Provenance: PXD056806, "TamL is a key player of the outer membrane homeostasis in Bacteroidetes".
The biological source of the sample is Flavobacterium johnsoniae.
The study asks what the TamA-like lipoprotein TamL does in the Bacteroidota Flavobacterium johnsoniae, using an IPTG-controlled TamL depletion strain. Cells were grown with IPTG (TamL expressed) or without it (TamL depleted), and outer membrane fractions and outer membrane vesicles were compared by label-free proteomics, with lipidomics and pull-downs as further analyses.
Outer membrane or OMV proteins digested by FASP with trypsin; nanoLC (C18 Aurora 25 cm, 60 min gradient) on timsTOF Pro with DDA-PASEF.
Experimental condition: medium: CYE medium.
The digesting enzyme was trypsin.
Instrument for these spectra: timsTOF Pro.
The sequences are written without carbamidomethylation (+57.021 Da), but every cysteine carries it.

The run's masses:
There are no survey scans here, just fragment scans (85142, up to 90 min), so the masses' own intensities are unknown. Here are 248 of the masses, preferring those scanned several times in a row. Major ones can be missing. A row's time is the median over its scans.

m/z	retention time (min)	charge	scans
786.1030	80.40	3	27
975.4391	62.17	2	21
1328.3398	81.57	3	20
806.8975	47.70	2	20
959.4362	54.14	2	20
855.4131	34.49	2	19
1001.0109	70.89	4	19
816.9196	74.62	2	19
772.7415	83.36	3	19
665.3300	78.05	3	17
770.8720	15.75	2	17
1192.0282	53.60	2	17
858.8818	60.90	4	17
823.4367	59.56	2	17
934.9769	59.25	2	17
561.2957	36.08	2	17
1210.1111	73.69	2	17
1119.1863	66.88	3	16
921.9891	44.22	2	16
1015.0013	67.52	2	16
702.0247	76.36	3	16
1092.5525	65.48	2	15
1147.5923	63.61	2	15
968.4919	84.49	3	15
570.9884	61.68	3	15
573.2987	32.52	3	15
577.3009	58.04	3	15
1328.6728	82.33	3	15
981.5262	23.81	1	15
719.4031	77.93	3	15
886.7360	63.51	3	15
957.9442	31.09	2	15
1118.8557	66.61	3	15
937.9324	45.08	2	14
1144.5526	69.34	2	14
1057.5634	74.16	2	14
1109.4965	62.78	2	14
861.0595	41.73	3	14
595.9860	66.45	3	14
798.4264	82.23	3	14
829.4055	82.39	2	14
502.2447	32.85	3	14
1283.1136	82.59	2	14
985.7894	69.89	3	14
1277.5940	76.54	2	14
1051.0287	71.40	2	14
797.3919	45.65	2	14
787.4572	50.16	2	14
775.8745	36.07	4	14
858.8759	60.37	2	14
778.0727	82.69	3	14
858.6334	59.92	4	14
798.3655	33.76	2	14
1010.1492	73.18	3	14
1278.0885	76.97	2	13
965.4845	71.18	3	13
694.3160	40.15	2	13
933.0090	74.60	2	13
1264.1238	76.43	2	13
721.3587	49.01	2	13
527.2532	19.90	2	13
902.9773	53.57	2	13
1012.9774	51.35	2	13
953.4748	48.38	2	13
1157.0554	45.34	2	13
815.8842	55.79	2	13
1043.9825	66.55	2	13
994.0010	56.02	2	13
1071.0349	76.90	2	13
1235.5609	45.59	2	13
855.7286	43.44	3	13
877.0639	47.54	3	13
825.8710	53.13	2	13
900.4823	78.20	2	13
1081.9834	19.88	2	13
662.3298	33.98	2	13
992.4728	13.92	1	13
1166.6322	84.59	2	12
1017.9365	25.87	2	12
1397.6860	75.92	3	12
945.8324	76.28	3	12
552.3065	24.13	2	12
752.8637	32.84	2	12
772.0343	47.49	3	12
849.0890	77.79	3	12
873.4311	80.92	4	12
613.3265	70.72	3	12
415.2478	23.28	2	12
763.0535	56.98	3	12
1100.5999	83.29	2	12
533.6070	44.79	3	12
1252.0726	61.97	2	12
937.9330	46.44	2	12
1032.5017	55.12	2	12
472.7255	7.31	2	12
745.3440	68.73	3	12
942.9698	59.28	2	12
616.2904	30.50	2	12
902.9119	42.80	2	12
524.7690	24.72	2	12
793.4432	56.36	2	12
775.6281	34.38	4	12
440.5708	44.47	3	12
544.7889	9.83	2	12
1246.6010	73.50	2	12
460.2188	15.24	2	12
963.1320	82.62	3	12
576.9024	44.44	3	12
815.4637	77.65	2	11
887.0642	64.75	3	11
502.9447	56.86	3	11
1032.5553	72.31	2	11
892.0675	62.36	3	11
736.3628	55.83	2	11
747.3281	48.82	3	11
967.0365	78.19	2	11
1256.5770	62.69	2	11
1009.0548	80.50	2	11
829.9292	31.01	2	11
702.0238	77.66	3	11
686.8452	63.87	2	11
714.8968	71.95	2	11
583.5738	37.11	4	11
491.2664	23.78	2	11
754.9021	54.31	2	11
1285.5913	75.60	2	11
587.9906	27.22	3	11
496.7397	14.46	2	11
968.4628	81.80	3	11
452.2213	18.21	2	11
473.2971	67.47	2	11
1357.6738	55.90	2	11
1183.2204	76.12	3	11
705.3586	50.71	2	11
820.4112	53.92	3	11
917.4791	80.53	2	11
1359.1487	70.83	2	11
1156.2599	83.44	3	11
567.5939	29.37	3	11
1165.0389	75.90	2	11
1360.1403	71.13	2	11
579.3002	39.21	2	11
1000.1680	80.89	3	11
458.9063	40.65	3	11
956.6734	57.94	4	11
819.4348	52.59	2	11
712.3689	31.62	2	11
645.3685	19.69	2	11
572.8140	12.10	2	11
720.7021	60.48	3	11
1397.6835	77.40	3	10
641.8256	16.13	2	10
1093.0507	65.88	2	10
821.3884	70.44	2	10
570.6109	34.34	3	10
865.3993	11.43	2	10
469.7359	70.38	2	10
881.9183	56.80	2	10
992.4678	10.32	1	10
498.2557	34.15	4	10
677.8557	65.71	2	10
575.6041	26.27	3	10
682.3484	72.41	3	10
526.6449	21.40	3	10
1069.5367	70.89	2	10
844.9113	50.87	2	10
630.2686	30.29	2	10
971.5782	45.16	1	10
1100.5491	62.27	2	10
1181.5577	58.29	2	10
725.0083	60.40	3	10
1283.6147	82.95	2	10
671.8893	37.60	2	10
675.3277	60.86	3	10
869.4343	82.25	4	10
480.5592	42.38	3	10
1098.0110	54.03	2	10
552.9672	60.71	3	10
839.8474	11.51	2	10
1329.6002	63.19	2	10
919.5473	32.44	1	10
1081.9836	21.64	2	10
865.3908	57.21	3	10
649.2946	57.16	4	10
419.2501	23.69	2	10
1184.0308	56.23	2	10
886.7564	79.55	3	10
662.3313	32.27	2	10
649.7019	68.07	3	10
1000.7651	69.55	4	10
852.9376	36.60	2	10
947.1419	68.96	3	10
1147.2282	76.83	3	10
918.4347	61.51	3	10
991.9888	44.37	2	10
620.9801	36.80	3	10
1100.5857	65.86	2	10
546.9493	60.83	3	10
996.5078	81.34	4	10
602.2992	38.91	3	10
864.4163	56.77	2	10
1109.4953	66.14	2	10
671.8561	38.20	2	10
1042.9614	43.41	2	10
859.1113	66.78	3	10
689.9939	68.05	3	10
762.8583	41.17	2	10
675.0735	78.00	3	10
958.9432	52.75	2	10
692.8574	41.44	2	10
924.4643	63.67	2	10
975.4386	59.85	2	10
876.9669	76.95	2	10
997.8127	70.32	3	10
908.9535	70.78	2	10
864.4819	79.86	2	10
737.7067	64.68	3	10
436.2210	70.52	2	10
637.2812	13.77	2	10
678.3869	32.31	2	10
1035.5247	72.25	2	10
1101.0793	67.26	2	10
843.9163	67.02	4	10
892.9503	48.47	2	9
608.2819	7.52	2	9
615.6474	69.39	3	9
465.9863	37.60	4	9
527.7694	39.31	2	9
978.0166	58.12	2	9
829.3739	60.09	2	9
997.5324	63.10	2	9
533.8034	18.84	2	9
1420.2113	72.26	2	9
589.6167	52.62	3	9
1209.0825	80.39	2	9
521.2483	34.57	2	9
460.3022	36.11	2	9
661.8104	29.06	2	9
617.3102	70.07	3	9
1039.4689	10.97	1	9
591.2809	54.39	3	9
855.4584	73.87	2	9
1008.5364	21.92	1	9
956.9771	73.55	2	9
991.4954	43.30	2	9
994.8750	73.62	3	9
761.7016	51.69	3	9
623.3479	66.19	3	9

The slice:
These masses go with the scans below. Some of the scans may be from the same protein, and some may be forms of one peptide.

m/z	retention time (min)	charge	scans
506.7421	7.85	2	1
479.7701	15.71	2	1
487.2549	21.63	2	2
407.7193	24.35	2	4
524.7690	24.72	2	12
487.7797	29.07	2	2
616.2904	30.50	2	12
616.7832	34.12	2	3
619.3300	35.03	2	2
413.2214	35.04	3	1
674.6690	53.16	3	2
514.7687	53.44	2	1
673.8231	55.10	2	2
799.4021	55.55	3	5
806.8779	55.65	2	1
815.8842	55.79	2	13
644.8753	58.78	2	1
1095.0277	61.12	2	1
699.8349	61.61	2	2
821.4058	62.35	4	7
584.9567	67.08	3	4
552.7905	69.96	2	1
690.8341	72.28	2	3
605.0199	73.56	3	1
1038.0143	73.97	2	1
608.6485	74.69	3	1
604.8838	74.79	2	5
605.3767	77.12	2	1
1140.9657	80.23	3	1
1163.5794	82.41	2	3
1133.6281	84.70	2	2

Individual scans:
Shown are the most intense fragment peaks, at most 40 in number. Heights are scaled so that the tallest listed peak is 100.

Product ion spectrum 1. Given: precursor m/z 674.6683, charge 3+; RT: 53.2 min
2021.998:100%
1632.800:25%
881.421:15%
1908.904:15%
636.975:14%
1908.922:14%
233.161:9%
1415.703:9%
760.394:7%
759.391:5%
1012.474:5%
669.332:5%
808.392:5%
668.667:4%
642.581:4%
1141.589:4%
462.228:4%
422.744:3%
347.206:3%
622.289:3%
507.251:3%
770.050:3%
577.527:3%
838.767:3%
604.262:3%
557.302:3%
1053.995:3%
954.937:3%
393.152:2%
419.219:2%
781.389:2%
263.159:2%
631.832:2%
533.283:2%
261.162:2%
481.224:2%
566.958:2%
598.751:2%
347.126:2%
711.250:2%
Ions assigned: y_3 at 347.206, y_4 at 462.228, y_7 at 760.394, y_9 at 1012.474, y_13²⁺ at 759.391, y_14 at 1632.800, y_15²⁺ at 881.421, y_16 at 1908.904, y_16³⁺ at 636.975, b_2 at 261.162, y_14-NH3²⁺ at 808.392, a_2 at 233.161, prec-H2O³⁺ at 668.667, prec at 2021.998
Candidates:
* LFEDTYLKHDNLADATR | 0.99
Source protein: Putative cysteine ligase BshC (bshC, A5F9Z4)

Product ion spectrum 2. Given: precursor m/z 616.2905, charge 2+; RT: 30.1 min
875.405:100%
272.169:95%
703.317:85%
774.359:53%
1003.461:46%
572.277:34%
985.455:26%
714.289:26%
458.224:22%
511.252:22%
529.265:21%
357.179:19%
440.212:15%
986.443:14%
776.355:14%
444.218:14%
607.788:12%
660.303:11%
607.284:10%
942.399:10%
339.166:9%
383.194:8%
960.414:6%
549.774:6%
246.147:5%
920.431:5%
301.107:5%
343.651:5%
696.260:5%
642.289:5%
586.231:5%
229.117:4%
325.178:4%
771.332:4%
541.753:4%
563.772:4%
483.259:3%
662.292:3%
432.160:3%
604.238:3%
Ions assigned: y_2 at 272.169, y_4 at 444.218, y_5 at 572.277, y_6 at 703.317, y_7 at 774.359, y_8 at 875.405, y_9 at 1003.461, b_2 at 229.117, b_3 at 357.179, b_4 at 458.224, b_5 at 529.265, b_6 at 660.303, b_9 at 960.414, y_6-NH3²⁺ at 343.651, y_9-H2O at 985.455, y_9-NH3 at 986.443, y_10-H2O²⁺ at 549.774, b_3-H2O at 339.166, b_4-H2O at 440.212, b_5-H2O at 511.252, b_6-H2O at 642.289, b_7-NH3 at 771.332, b_9-H2O at 942.399, prec-H2O²⁺ at 607.284, prec-NH3²⁺ at 607.788
Candidates:
* DLQTAMQGDPR | 0.99
Source protein: Starch-binding associating with outer membrane (SAMN05444388_101373, A0A1M5GES7)

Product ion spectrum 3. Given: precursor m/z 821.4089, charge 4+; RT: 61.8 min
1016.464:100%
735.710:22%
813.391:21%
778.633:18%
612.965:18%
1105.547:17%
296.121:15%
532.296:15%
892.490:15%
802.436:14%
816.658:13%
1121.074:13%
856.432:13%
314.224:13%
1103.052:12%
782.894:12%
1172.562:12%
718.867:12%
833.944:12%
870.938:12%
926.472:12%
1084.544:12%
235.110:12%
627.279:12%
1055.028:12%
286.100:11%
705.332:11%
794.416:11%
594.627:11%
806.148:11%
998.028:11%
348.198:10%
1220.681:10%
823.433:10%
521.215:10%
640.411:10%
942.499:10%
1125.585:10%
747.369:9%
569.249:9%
Ions assigned: y_10 at 1016.464, b_2 at 235.110, b_3 at 348.198, b_13²⁺ at 718.867, b_14²⁺ at 782.894, b_15²⁺ at 856.432, b_18²⁺ at 998.028, b_19²⁺ at 1055.028, b_21-NH3²⁺ at 1125.585
Candidates:
* AYLYDN[+0.9840]KKPEAAAQFALVNGTPGGTSSYGYK | 0.65
Source protein: Starch-binding associating with outer membrane (SAMN05444388_101373, A0A1M5GES7), if the peptide is right

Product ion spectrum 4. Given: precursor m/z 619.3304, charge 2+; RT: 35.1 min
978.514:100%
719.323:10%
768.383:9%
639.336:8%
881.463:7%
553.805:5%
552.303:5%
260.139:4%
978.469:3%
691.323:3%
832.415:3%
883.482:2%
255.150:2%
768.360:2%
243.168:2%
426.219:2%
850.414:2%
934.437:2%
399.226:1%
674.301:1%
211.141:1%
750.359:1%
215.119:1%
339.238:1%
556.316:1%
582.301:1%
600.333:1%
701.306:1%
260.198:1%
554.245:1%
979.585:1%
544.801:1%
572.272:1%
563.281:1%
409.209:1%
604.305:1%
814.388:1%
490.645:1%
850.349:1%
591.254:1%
Ions assigned: y_2 at 260.198, y_4 at 552.303, y_5 at 639.336, y_6 at 768.383, y_7 at 881.463, y_8 at 978.514, y_9²⁺ at 553.805, b_2 at 260.139, b_8 at 978.469, y_2-NH3 at 243.168, y_6-H2O at 750.359, y_9-H2O²⁺ at 544.801, b_5-NH3 at 582.301, internal-KPI at 339.238, internal-PIESYE at 719.323
Candidates:
* MKPIESYEIK | 0.99
Source protein: Iron-sulfur cluster carrier protein (SAMN05444388_101619, A0A1M5GYD4)

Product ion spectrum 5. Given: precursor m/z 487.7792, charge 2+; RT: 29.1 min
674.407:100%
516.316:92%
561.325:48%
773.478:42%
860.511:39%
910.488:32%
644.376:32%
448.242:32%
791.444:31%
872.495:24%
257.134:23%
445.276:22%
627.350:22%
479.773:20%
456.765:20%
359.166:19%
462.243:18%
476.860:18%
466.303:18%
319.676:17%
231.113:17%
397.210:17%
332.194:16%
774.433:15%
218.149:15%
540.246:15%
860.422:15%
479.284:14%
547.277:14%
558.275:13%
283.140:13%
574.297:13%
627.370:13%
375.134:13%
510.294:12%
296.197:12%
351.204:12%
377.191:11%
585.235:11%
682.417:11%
Ions assigned: y_4 at 448.242, y_5 at 561.325, y_6 at 674.407, y_7 at 773.478, y_8 at 860.511, b_3-H2O at 283.140, b_4-NH3 at 397.210, b_5-NH3 at 510.294
Candidates:
* NSVLLATEK | 0.99
Source protein: Putative cysteine ligase BshC (bshC, A5F9Z4)

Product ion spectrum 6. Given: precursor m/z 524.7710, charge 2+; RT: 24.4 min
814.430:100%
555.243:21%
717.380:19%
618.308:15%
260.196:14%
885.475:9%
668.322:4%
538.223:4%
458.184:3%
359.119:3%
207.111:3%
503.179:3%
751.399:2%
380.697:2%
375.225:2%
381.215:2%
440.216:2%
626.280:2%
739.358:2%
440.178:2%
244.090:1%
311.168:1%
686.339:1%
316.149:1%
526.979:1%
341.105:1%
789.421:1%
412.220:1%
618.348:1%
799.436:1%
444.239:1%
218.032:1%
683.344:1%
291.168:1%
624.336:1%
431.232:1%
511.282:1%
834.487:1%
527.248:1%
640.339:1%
Ions assigned: y_2 at 260.196, y_3 at 375.225, y_5 at 618.308, y_6 at 717.380, y_7 at 814.430, y_8 at 885.475, b_4 at 431.232, a_2 at 207.111, internal-NED at 359.119, internal-PVNE at 440.216, internal-PVNED at 555.243
Candidates:
* YAPVNEDIK | 0.99
Source protein: Starch-binding associating with outer membrane (SAMN05444388_101373, A0A1M5GES7)

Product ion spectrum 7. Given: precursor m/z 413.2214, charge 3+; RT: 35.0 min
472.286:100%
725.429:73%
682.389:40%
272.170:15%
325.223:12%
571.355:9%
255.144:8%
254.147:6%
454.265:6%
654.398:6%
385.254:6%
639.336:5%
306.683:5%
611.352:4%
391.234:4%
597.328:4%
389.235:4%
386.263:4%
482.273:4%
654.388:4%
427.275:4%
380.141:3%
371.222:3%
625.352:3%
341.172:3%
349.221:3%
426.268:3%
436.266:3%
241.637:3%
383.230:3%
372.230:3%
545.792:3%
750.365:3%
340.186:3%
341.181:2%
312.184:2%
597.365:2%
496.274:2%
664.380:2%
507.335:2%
Ions assigned: y_3 at 389.235, y_5 at 639.336, y_3-H2O at 371.222, y_6-H2O at 750.365
Candidates:
* MKPIESYEIK | 0.60
Source protein: Iron-sulfur cluster carrier protein (SAMN05444388_101619, A0A1M5GYD4), if the peptide is right

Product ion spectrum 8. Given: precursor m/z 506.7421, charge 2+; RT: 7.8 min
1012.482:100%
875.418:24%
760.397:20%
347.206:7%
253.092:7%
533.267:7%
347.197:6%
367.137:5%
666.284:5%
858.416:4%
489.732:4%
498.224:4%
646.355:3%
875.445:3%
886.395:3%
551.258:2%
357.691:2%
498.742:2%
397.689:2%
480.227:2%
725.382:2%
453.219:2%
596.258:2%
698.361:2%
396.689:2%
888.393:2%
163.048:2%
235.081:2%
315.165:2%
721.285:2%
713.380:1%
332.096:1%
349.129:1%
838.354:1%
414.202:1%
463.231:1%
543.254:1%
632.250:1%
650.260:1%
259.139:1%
Ions assigned: y_3 at 347.206, y_5 at 533.267, y_6 at 646.355, y_7 at 760.397, y_8 at 875.418, b_2 at 253.092, b_3 at 367.137, b_4 at 480.227, b_5 at 551.258, b_6 at 666.284, b_8 at 838.354, y_2-NH3 at 259.139, y_6-NH3²⁺ at 315.165, b_2-H2O at 235.081, b_3-H2O at 349.129, prec-NH3²⁺ at 498.224, prec at 1012.482
Candidates:
* HDNLADATR | 0.99
Source protein: Putative cysteine ligase BshC (bshC, A5F9Z4)

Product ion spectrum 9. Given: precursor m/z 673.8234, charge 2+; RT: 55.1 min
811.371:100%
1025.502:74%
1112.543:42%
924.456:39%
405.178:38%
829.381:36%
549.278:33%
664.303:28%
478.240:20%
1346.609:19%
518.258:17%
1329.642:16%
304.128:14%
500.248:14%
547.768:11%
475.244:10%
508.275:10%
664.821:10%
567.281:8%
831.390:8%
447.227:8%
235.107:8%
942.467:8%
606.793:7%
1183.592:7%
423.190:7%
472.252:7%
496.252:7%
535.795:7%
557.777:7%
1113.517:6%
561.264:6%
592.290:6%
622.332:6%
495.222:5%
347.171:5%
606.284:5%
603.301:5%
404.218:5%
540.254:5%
Ions assigned: y_4 at 478.240, y_5 at 549.278, y_6 at 664.303, y_7 at 811.371, y_8 at 924.456, y_9 at 1025.502, y_10 at 1112.543, y_11²⁺ at 592.290, b_2 at 235.107, b_4 at 423.190, y_10-H2O²⁺ at 547.768, b_3-H2O at 304.128, b_4-H2O at 405.178, b_5-H2O at 518.258, prec-H2O²⁺ at 664.821
Candidates:
* YASTIFDAGT[-18.0106]YR | 0.75
* YASTIFD[-18.0106]AGTYR | 0.05
Positional isomers that this scan does not fully resolve.
Source protein: Starch-binding associating with outer membrane (SAMN05444388_101373, A0A1M5GES7)

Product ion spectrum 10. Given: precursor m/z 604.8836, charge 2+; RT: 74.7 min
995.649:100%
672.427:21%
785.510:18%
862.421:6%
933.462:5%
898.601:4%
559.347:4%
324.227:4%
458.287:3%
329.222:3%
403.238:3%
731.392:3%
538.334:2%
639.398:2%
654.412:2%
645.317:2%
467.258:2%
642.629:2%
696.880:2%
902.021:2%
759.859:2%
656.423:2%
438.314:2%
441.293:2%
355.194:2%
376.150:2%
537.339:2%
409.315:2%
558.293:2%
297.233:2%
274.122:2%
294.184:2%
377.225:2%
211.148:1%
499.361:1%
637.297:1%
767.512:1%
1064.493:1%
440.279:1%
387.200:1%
Ions assigned: y_5 at 559.347, y_6 at 672.427, y_7 at 785.510, y_8 at 898.601, y_9 at 995.649, b_5 at 537.339, y_4-H2O at 440.279, y_6-H2O at 654.412, y_7-H2O at 767.512, y_8-NH3²⁺ at 441.293, internal-PLI at 324.227
Candidates:
* NVPLILTPLTK | 0.99
Source protein: Starch-binding associating with outer membrane (SAMN05444388_101373, A0A1M5GES7)

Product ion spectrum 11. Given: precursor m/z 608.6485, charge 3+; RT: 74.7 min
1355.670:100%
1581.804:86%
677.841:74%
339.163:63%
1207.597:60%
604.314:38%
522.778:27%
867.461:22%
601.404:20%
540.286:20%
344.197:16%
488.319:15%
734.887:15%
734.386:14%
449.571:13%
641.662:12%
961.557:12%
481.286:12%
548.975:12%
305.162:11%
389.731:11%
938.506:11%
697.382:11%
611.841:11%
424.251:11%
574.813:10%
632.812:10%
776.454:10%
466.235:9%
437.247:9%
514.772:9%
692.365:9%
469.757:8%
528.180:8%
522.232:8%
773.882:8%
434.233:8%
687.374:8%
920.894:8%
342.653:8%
Ions assigned: y_5²⁺ at 344.197, y_7²⁺ at 466.235, y_8²⁺ at 522.778, y_9 at 1207.597, y_9²⁺ at 604.314, y_10²⁺ at 677.841, y_11²⁺ at 734.386, y_12 at 1581.804, b_3-H2O at 339.163, y_11²⁺ M+1 at 734.887
Candidates:
* EINLFYIEDNLRER | 0.99
Source protein: Putative cysteine ligase BshC (bshC, A5F9Z4)

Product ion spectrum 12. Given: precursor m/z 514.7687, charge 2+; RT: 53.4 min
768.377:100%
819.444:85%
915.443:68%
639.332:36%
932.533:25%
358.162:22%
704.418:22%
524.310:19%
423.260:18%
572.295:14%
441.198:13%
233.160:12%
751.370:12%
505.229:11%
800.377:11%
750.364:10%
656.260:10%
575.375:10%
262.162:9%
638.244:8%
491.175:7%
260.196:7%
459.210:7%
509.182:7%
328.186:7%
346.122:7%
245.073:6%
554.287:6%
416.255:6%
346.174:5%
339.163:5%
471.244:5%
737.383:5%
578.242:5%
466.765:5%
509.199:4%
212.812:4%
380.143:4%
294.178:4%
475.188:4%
Ions assigned: y_2 at 260.196, y_3 at 423.260, y_4 at 524.310, y_5 at 639.332, y_6 at 768.377, y_7 at 915.443, b_4 at 505.229, y_6-H2O at 750.364, internal-EDT at 346.122, internal-DTY at 380.143
Candidates:
* LFEDTYLK | 0.99
Source protein: Putative cysteine ligase BshC (bshC, A5F9Z4)

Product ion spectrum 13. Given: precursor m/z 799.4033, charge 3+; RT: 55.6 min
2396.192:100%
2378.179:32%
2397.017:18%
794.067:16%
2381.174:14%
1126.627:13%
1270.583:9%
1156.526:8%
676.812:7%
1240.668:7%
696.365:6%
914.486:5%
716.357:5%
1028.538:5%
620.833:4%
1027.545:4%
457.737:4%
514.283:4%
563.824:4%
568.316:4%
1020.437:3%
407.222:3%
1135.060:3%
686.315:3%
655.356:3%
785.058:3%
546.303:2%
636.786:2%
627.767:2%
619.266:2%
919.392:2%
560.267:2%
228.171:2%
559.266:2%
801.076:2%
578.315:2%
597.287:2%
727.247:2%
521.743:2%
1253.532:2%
Ions assigned: y_6 at 686.315, y_12 at 1156.526, y_13 at 1270.583, b_6 at 568.316, b_7 at 696.365, b_9 at 914.486, b_9²⁺ at 457.737, b_10 at 1027.545, b_10²⁺ at 514.283, b_11 at 1126.627, b_11²⁺ at 563.824, b_12 at 1240.668, b_12²⁺ at 620.833, y_13-NH3 at 1253.532, y_14-NH3²⁺ at 676.812, prec at 2396.192
Candidates:
* KPEAAAQFALVNGTPGGTSS[-18.0106]YGYK | 0.10
* KPEAAAQFALVNGTPGGTS[-18.0106]SYGYK | 0.10
* KPEAAAQFALVNGT[-18.0106]PGGTSSYGYK | 0.05
* KPEAAAQFALVNGTPGGT[-18.0106]SSYGYK | 0.05
Positional isomers that this scan does not fully resolve.
Source protein: Starch-binding associating with outer membrane (SAMN05444388_101373, A0A1M5GES7), if the peptide is right

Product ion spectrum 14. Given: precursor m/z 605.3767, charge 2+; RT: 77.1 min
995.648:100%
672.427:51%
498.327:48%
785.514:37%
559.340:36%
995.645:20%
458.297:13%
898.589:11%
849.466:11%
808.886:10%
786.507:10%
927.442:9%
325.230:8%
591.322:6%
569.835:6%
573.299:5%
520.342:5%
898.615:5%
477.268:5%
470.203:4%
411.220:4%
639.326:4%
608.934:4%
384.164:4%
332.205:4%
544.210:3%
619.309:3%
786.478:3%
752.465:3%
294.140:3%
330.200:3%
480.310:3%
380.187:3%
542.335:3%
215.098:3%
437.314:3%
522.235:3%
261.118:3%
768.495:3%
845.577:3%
Relative to scan 10, this peptide measures about 0.99 Da heavier. The peaks in common include that scan's y_5, y_6, y_7, y_8 and y_9.
Ions assigned: y_4 at 458.297, y_5 at 559.340, y_6 at 672.427, y_7 at 785.514, y_8 at 898.589, y_9 at 995.648, y_9²⁺ at 498.327, b_2 at 215.098, b_7 at 752.465, y_7-NH3 at 768.495, b_3-H2O at 294.140, internal-PLIL at 437.314
Candidates:
* N[+0.9840]VPLILTPLTK | 0.95
Source protein: Starch-binding associating with outer membrane (SAMN05444388_101373, A0A1M5GES7)

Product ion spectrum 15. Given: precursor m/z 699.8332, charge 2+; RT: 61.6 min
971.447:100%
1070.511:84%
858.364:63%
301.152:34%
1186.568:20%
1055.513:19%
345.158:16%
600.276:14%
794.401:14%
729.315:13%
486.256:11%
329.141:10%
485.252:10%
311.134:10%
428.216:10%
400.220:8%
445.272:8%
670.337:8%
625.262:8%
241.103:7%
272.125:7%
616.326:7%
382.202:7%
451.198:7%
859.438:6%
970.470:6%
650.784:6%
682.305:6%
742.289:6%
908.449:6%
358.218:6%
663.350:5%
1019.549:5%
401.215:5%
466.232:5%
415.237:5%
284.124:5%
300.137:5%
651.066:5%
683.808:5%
Ions assigned: y_3 at 485.252, y_4 at 600.276, y_5 at 729.315, y_6 at 858.364, y_7 at 971.447, y_8 at 1070.511, b_4 at 329.141, b_5 at 428.216, b_7 at 670.337, b_4-H2O at 311.134, a_4 at 301.152, a_5 at 400.220, internal-DGV at 272.125
Candidates:
* GDGVVLEQ[+0.9840]DFYR | 0.99
Source protein: Starch-binding associating with outer membrane (SAMN05444388_101373, A0A1M5GES7)

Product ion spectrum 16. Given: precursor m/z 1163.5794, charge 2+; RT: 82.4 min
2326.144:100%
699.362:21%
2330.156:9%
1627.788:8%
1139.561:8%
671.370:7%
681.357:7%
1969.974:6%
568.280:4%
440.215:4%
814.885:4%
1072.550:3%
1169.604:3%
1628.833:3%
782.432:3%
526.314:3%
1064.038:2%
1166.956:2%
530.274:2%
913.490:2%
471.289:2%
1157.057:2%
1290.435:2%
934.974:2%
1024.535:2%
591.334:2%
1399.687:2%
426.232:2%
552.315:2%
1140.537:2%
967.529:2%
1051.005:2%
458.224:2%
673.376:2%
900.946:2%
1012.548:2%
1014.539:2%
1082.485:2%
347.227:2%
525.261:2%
Ions assigned: y_3 at 347.227, y_9 at 1024.535, y_10 at 1139.561, y_14 at 1627.788, y_17²⁺ at 934.974, y_18 at 1969.974, b_5 at 458.224, b_8 at 699.362, b_5-H2O at 440.215, b_7-H2O at 568.280, b_8-H2O at 681.357, b_12-H2O at 1169.604, a_8 at 671.370, prec at 2326.144
Candidates:
* EAGVTAGLPDYIN[+0.9840]GWGFMVVTK | 0.90
Source protein: Starch-binding associating with outer membrane (SAMN05444388_101373, A0A1M5GES7)

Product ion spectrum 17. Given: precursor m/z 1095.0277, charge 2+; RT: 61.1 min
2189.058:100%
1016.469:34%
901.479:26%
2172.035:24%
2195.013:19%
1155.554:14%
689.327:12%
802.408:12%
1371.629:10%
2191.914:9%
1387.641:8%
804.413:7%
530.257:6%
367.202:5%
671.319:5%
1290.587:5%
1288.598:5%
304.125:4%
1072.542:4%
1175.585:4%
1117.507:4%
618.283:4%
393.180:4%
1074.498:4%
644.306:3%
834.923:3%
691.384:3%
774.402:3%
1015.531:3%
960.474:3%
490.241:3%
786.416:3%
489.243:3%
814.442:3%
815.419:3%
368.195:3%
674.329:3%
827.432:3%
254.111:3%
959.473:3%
Ions assigned: y_3 at 367.202, y_4 at 530.257, y_10 at 1016.469, y_11 at 1117.507, y_13 at 1288.598, y_14 at 1387.641, y_19²⁺ at 959.473, b_6 at 618.283, b_7 at 689.327, b_8 at 802.408, b_9 at 901.479, b_10 at 1015.531, b_11 at 1072.542, b_3-H2O at 254.111, b_7-H2O at 671.319, prec at 2189.058
Candidates:
* EAAAQFALVNGTPGGTSSYGYK | 0.90
Source protein: Starch-binding associating with outer membrane (SAMN05444388_101373, A0A1M5GES7)

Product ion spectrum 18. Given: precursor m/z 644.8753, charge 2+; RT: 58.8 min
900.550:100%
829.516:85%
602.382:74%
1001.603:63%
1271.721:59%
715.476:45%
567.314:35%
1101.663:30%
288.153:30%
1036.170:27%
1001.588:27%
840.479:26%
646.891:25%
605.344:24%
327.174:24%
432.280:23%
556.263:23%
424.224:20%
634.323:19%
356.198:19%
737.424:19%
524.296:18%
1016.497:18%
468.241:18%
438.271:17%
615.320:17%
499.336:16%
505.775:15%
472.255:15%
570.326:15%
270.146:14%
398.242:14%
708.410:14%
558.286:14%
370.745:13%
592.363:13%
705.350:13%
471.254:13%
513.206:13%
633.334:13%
Ions assigned: y_4 at 432.280, y_6 at 602.382, y_7 at 715.476, y_8 at 829.516, y_9 at 900.550, y_10 at 1001.603, b_3 at 288.153, y_12-H2O²⁺ at 592.363, b_3-H2O at 270.146, b_6-H2O at 556.263, internal-NLAV at 398.242
Candidates:
* STVTANLAVTLAK | 0.70
* STVTANIAVTLAK | 0.25
These differ only by I and L, which have the same mass.
Source protein: Iron-sulfur cluster carrier protein (SAMN05444388_101619, A0A1M5GYD4)

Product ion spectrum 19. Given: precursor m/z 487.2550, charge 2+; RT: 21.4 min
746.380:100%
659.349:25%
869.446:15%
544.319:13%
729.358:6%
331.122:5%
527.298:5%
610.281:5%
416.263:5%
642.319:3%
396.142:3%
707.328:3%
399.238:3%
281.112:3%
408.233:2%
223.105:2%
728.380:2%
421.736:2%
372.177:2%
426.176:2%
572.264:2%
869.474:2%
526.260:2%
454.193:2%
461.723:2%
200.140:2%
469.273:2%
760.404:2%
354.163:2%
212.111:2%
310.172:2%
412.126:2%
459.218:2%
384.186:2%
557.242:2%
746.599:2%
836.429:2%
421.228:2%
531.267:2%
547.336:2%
Ions assigned: y_3 at 416.263, y_4 at 544.319, y_5 at 659.349, y_6 at 746.380, y_3-NH3 at 399.238, y_4-NH3 at 527.298, y_5-NH3 at 642.319, y_6-H2O at 728.380, y_6-NH3 at 729.358, y_7-H2O²⁺ at 421.228, a_2 at 200.140
Candidates:
* NLSDQLQR | 0.99
Source protein: Putative cysteine ligase BshC (bshC, A5F9Z4)

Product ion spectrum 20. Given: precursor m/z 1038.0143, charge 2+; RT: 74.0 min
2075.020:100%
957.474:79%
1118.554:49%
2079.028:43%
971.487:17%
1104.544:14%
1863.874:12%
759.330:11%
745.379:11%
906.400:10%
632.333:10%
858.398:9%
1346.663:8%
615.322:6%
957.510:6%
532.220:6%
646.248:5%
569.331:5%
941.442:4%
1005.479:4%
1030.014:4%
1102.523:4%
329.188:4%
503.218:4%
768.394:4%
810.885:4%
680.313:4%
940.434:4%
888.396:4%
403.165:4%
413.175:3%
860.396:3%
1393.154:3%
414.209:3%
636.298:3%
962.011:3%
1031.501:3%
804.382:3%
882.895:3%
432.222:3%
Ions assigned: y_3 at 432.222, y_5 at 632.333, y_8 at 957.474, y_9 at 1104.544, y_11 at 1346.663, b_5 at 569.331, b_7 at 858.398, b_8 at 971.487, b_9 at 1118.554, y_3-H2O at 414.209, y_5-NH3 at 615.322, y_8-NH3 at 940.434, prec at 2075.020, internal-CEL at 403.165, internal-PNNS at 413.175
Candidates:
* VIDLQCELFPNNSLQER | 0.90
Source protein: Putative cysteine ligase BshC (bshC, A5F9Z4)

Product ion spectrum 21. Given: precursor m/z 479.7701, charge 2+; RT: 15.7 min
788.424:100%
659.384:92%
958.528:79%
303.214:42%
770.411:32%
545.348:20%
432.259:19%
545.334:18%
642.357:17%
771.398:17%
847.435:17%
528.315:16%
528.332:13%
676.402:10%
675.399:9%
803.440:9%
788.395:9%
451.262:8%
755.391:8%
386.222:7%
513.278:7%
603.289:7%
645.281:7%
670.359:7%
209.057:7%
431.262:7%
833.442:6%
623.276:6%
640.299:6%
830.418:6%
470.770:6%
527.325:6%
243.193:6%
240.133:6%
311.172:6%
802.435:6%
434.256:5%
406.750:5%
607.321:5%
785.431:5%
Ions assigned: y_2 at 303.214, y_3 at 432.259, y_4 at 545.334, y_5 at 659.384, y_6 at 788.424, y_7²⁺ at 451.262, y_4-H2O at 527.325, y_4-NH3 at 528.315, y_5-NH3 at 642.357, y_6-H2O at 770.411, y_6-NH3 at 771.398, prec-H2O²⁺ at 470.770, prec at 958.528
Candidates:
* GLENLEKR | 0.99
Source protein: Putative cysteine ligase BshC (bshC, A5F9Z4)

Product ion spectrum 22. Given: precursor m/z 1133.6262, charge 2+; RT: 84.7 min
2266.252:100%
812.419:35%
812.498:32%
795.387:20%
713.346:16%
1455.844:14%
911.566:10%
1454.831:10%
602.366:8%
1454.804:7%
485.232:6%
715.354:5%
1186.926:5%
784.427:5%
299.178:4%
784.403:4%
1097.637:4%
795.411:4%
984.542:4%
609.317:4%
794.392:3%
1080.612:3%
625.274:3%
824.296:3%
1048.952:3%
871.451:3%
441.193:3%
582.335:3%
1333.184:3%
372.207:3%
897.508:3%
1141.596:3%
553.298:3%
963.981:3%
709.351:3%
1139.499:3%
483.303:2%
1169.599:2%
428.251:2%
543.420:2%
Ions assigned: y_5 at 602.366, y_7 at 812.498, y_8 at 911.566, y_10 at 1097.637, y_13 at 1454.831, y_18²⁺ at 984.542, b_5 at 485.232, b_7 at 713.346, b_8 at 812.419, b_11 at 1169.599, y_10-NH3 at 1080.612, b_8-H2O at 794.392, b_8-NH3 at 795.387, prec at 2266.252, internal-IVQS at 428.251, y_13 M+1 at 1455.844
Candidates:
* NLAADLDVPFLGEVPIVQSIR | 0.90
Source protein: Iron-sulfur cluster carrier protein (SAMN05444388_101619, A0A1M5GYD4)

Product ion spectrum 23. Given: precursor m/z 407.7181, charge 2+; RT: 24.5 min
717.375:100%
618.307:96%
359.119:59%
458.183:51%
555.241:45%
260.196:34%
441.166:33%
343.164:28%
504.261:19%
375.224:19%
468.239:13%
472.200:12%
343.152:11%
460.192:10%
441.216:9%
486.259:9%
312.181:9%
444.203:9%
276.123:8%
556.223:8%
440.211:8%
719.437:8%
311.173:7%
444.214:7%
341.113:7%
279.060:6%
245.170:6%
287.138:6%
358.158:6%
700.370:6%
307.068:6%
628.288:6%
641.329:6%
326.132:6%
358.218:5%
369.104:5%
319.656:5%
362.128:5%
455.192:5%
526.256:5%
Compared with scan 6, the neutral mass is about 234.11 Da lighter. Recurring here: that scan's y_2, y_3, y_5 and y_6.
Ions assigned: y_2 at 260.196, y_3 at 375.224, y_4 at 504.261, y_5 at 618.307, y_6 at 717.375, b_3 at 311.173, b_4 at 440.211, b_5 at 555.241, y_4-H2O at 486.259, internal-EDI at 358.158, internal-NED at 359.119, internal-VNED at 458.183, internal-NEDI at 472.200
Candidates:
* PVNEDIK | 0.99
Source protein: Starch-binding associating with outer membrane (SAMN05444388_101373, A0A1M5GES7)

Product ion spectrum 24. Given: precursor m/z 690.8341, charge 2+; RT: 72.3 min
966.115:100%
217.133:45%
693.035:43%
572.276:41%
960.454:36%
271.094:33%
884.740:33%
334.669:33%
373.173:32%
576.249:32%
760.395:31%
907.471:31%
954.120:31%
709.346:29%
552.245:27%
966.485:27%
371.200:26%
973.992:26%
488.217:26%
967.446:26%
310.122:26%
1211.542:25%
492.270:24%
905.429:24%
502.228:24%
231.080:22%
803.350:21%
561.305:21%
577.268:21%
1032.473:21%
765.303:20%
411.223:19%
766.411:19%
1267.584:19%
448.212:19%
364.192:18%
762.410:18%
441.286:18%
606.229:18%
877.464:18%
Ions assigned: y_4 at 561.305, y_6 at 760.395, y_7 at 907.471, y_10 at 1267.584, b_7-NH3 at 803.350
Candidates:
* LMDNFAQLWDK | 0.99
Source protein: Starch-binding associating with outer membrane (SAMN05444388_101373, A0A1M5GES7)

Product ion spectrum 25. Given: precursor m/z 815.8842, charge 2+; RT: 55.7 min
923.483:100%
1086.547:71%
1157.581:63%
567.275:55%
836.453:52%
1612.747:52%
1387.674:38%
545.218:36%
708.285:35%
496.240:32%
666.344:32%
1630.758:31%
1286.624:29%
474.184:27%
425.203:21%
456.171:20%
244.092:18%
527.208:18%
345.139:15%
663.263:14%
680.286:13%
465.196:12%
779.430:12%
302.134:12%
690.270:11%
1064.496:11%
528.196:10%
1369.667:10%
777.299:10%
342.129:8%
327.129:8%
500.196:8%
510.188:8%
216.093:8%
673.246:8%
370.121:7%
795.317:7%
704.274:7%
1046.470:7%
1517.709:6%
Ions assigned: y_3 at 425.203, y_4 at 496.240, y_5 at 567.275, y_6 at 666.344, y_7 at 779.430, y_8 at 836.453, y_9 at 923.483, y_10 at 1086.547, y_11 at 1157.581, y_12 at 1286.624, y_13 at 1387.674, b_2 at 244.092, b_3 at 345.139, b_4 at 474.184, b_5 at 545.218, b_6 at 708.285, b_7 at 795.317, b_10 at 1064.496, y_13-H2O at 1369.667, b_3-H2O at 327.129, b_4-H2O at 456.171, b_5-H2O at 527.208, b_5-NH3 at 528.196, b_6-H2O at 690.270, b_7-H2O at 777.299, b_10-H2O at 1046.470, a_6 at 680.286, prec at 1630.758, internal-TEA at 302.134, internal-TEAY at 465.196
Candidates:
* NETEAYSGLVAAYDK | 0.99
Source protein: Starch-binding associating with outer membrane (SAMN05444388_101373, A0A1M5GES7)

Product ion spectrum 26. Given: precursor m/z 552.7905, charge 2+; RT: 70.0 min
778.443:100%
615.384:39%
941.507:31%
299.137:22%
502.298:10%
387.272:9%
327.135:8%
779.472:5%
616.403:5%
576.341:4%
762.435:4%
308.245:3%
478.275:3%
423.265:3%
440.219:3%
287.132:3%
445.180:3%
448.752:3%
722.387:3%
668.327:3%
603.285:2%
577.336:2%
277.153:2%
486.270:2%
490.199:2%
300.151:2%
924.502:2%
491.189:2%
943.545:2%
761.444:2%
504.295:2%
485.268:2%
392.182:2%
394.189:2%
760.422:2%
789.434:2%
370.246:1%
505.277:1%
Ions assigned: y_3 at 387.272, y_4 at 502.298, y_5 at 615.384, y_6 at 778.443, y_7 at 941.507, b_2 at 327.135, b_3 at 490.199, b_4 at 603.285, y_3-NH3 at 370.246, y_4-NH3 at 485.268, y_6-H2O at 760.422, a_2 at 299.137, internal-YL at 277.153, internal-YLD at 392.182, internal-YYL at 440.219
Candidates:
* YYYLDLVR | 0.99
Source protein: Starch-binding associating with outer membrane (SAMN05444388_101373, A0A1M5GES7)

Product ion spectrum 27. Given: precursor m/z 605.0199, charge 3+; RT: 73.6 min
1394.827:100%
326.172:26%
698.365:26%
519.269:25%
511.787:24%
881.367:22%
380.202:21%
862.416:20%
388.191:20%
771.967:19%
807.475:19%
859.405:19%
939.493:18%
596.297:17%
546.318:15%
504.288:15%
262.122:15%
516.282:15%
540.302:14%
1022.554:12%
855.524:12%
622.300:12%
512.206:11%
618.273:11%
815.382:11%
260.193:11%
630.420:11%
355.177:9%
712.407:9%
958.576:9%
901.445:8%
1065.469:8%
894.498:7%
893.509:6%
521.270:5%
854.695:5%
Ions assigned: y_2 at 260.193, y_5 at 630.420, y_7 at 855.524, y_12 at 1394.827, b_5 at 516.282, internal-PID at 326.172, internal-PIDLT at 540.302
Candidates:
* ISAFPIDLTPQKEILK | 0.90
Source protein: Putative cysteine ligase BshC (bshC, A5F9Z4)

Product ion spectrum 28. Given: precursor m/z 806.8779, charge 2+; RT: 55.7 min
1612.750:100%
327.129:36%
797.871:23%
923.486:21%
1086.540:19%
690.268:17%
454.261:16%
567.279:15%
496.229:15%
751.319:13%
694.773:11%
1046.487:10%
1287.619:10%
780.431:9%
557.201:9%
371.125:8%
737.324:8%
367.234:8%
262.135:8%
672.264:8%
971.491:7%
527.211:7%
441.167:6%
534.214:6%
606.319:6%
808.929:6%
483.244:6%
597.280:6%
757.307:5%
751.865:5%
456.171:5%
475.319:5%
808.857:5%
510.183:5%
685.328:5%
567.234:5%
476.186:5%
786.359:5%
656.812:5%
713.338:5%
Ions assigned: y_2 at 262.135, y_5 at 567.279, y_9 at 923.486, y_10 at 1086.540, y_13²⁺ at 685.328, b_3 at 327.129, b_4 at 456.171, b_5 at 527.211, b_6 at 690.268, b_10 at 1046.487, b_5-NH3 at 510.183, b_6-H2O at 672.264, prec-H2O²⁺ at 797.871, prec at 1612.750
Candidates:
* NET[-18.0106]EAYSGLVAAYDK | 0.25
* NETE[-18.0106]AYSGLVAAYDK | 0.10
Positional isomers that this scan does not fully resolve.
Source protein: Starch-binding associating with outer membrane (SAMN05444388_101373, A0A1M5GES7), if the peptide is right

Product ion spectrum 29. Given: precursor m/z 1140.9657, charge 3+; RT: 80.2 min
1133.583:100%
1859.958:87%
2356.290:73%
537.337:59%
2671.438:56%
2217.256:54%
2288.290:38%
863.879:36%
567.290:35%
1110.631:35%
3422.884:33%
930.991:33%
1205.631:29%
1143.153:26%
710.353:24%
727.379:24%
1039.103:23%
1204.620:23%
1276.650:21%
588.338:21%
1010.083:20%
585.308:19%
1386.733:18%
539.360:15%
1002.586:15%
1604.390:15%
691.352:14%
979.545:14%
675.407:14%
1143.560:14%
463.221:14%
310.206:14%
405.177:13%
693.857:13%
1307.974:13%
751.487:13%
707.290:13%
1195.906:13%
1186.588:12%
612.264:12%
Ions assigned: y_5 at 588.338, y_10 at 1133.583, y_10²⁺ at 567.290, y_11 at 1204.620, y_17 at 1859.958, y_29²⁺ at 1604.390, b_5 at 537.337, b_20 at 2217.256, b_21 at 2288.290, internal-PLVM[+15.9949]Q at 585.308, y_11 M+1 at 1205.631
Candidates:
* NVPLILTPLTKEEIPLVM[+15.9949]QAAPADVYAQIEK | 0.60
Source protein: Starch-binding associating with outer membrane (SAMN05444388_101373, A0A1M5GES7), if the peptide is right

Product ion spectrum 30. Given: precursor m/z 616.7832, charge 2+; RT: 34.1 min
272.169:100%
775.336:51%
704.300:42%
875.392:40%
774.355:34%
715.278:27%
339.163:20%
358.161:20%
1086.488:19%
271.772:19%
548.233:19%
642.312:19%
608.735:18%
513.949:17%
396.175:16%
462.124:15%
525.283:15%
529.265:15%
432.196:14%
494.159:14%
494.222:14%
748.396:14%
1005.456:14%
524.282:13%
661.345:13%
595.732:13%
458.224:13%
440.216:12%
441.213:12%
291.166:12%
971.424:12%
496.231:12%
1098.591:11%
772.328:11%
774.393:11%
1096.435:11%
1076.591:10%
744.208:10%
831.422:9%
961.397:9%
Ions assigned: y_2 at 272.169, y_6 at 704.300, y_7 at 775.336, b_4 at 458.224, b_5 at 529.265, b_9 at 961.397, y_9-NH3²⁺ at 494.222, b_3-H2O at 339.163, b_4-H2O at 440.216, b_7-NH3 at 772.328
Candidates:
* DLQTAMQ[+0.9840]GDPR | 0.30
Source protein: Starch-binding associating with outer membrane (SAMN05444388_101373, A0A1M5GES7), if the peptide is right

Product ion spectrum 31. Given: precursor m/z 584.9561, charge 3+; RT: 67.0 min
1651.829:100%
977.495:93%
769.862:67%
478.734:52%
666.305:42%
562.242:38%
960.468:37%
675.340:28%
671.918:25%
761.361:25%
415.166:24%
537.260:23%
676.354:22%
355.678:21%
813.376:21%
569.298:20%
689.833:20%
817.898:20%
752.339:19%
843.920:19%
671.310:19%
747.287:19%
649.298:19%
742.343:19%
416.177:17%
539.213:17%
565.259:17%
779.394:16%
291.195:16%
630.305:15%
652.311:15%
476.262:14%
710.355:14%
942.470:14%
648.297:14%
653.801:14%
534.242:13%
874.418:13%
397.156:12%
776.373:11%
Ions assigned: y_4 at 537.260, y_5 at 666.305, y_6 at 779.394, y_8 at 977.495, y_12²⁺ at 769.862, y_13 at 1651.829, b_6 at 776.373, y_5-H2O at 648.297, y_8-NH3 at 960.468, y_12-NH3²⁺ at 761.361, y_13-NH3²⁺ at 817.898, b_8-H2O²⁺ at 478.734, internal-YNHF at 562.242
Candidates:
* TLYNHFPTLENFEK | 0.90
Source protein: Putative cysteine ligase BshC (bshC, A5F9Z4)

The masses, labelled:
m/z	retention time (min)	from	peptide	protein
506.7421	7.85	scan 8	HDNLADATR	bshC
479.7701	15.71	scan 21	GLENLEKR	bshC
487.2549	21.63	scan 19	NLSDQLQR	bshC
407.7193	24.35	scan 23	PVNEDIK	Starch-binding associating with outer membrane (A0A1M5GES7)
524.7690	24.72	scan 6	YAPVNEDIK	Starch-binding associating with outer membrane (A0A1M5GES7)
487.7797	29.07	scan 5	NSVLLATEK	bshC
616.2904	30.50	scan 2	DLQTAMQGDPR	Starch-binding associating with outer membrane (A0A1M5GES7)
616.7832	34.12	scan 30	DLQTAMQ[+0.9840]GDPR (only a guess)	Starch-binding associating with outer membrane (A0A1M5GES7), if the peptide is right
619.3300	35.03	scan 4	MKPIESYEIK	Iron-sulfur cluster carrier protein (A0A1M5GYD4)
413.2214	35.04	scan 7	MKPIESYEIK (uncertain)	Iron-sulfur cluster carrier protein (A0A1M5GYD4), if the peptide is right
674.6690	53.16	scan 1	LFEDTYLKHDNLADATR	bshC
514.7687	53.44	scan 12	LFEDTYLK	bshC
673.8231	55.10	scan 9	YASTIFDAGT[-18.0106]YR (site uncertain)	Starch-binding associating with outer membrane (A0A1M5GES7)
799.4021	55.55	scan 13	KPEAAAQFALVNGTPGGTSS[-18.0106]YGYK (only a guess)	Starch-binding associating with outer membrane (A0A1M5GES7), if the peptide is right
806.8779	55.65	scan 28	NET[-18.0106]EAYSGLVAAYDK (only a guess)	Starch-binding associating with outer membrane (A0A1M5GES7), if the peptide is right
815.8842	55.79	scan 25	NETEAYSGLVAAYDK	Starch-binding associating with outer membrane (A0A1M5GES7)
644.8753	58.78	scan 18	STVTANLAVTLAK (I or L uncertain)	Iron-sulfur cluster carrier protein (A0A1M5GYD4)
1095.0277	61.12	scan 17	EAAAQFALVNGTPGGTSSYGYK	Starch-binding associating with outer membrane (A0A1M5GES7)
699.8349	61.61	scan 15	GDGVVLEQ[+0.9840]DFYR	Starch-binding associating with outer membrane (A0A1M5GES7)
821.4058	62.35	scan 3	AYLYDN[+0.9840]KKPEAAAQFALVNGTPGGTSSYGYK (uncertain)	Starch-binding associating with outer membrane (A0A1M5GES7), if the peptide is right
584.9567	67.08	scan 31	TLYNHFPTLENFEK	bshC
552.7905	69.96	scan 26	YYYLDLVR	Starch-binding associating with outer membrane (A0A1M5GES7)
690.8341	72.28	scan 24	LMDNFAQLWDK	Starch-binding associating with outer membrane (A0A1M5GES7)
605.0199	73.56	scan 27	ISAFPIDLTPQKEILK	bshC
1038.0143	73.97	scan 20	VIDLQCELFPNNSLQER	bshC
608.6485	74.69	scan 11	EINLFYIEDNLRER	bshC
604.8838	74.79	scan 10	NVPLILTPLTK	Starch-binding associating with outer membrane (A0A1M5GES7)
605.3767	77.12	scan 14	N[+0.9840]VPLILTPLTK	Starch-binding associating with outer membrane (A0A1M5GES7)
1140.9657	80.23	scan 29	NVPLILTPLTKEEIPLVM[+15.9949]QAAPADVYAQIEK (uncertain)	Starch-binding associating with outer membrane (A0A1M5GES7), if the peptide is right
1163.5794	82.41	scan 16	EAGVTAGLPDYIN[+0.9840]GWGFMVVTK	Starch-binding associating with outer membrane (A0A1M5GES7)
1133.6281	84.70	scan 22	NLAADLDVPFLGEVPIVQSIR	Iron-sulfur cluster carrier protein (A0A1M5GYD4)

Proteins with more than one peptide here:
- Scans 1, 5, 8, 11, 12, 19, 20, 21, 27 and 31: 10 peptides of Putative cysteine ligase BshC (bshC, A5F9Z4). These scans cover residues 30-43, 197-213, 274-287, 371-379, 409-424, 455-462 and 470-494 of its 529 residues.
- Scans 2, 6, 9, 10, 14, 15, 16, 17, 23, 24, 25 and 26: 11 peptides of Starch-binding associating with outer membrane (SAMN05444388_101373, A0A1M5GES7). These scans cover residues 32-58, 152-159, 163-173, 235-267, 315-359 and 386-394 of its 511 residues. Scans 3, 13, 28, 29 and 30 may belong here too.
- Scans 4, 18 and 22: 3 peptides of Iron-sulfur cluster carrier protein (SAMN05444388_101619, A0A1M5GYD4). These scans cover residues 113-125, 164-173 and 297-317 of its 376 residues. Scan 7 may belong here too.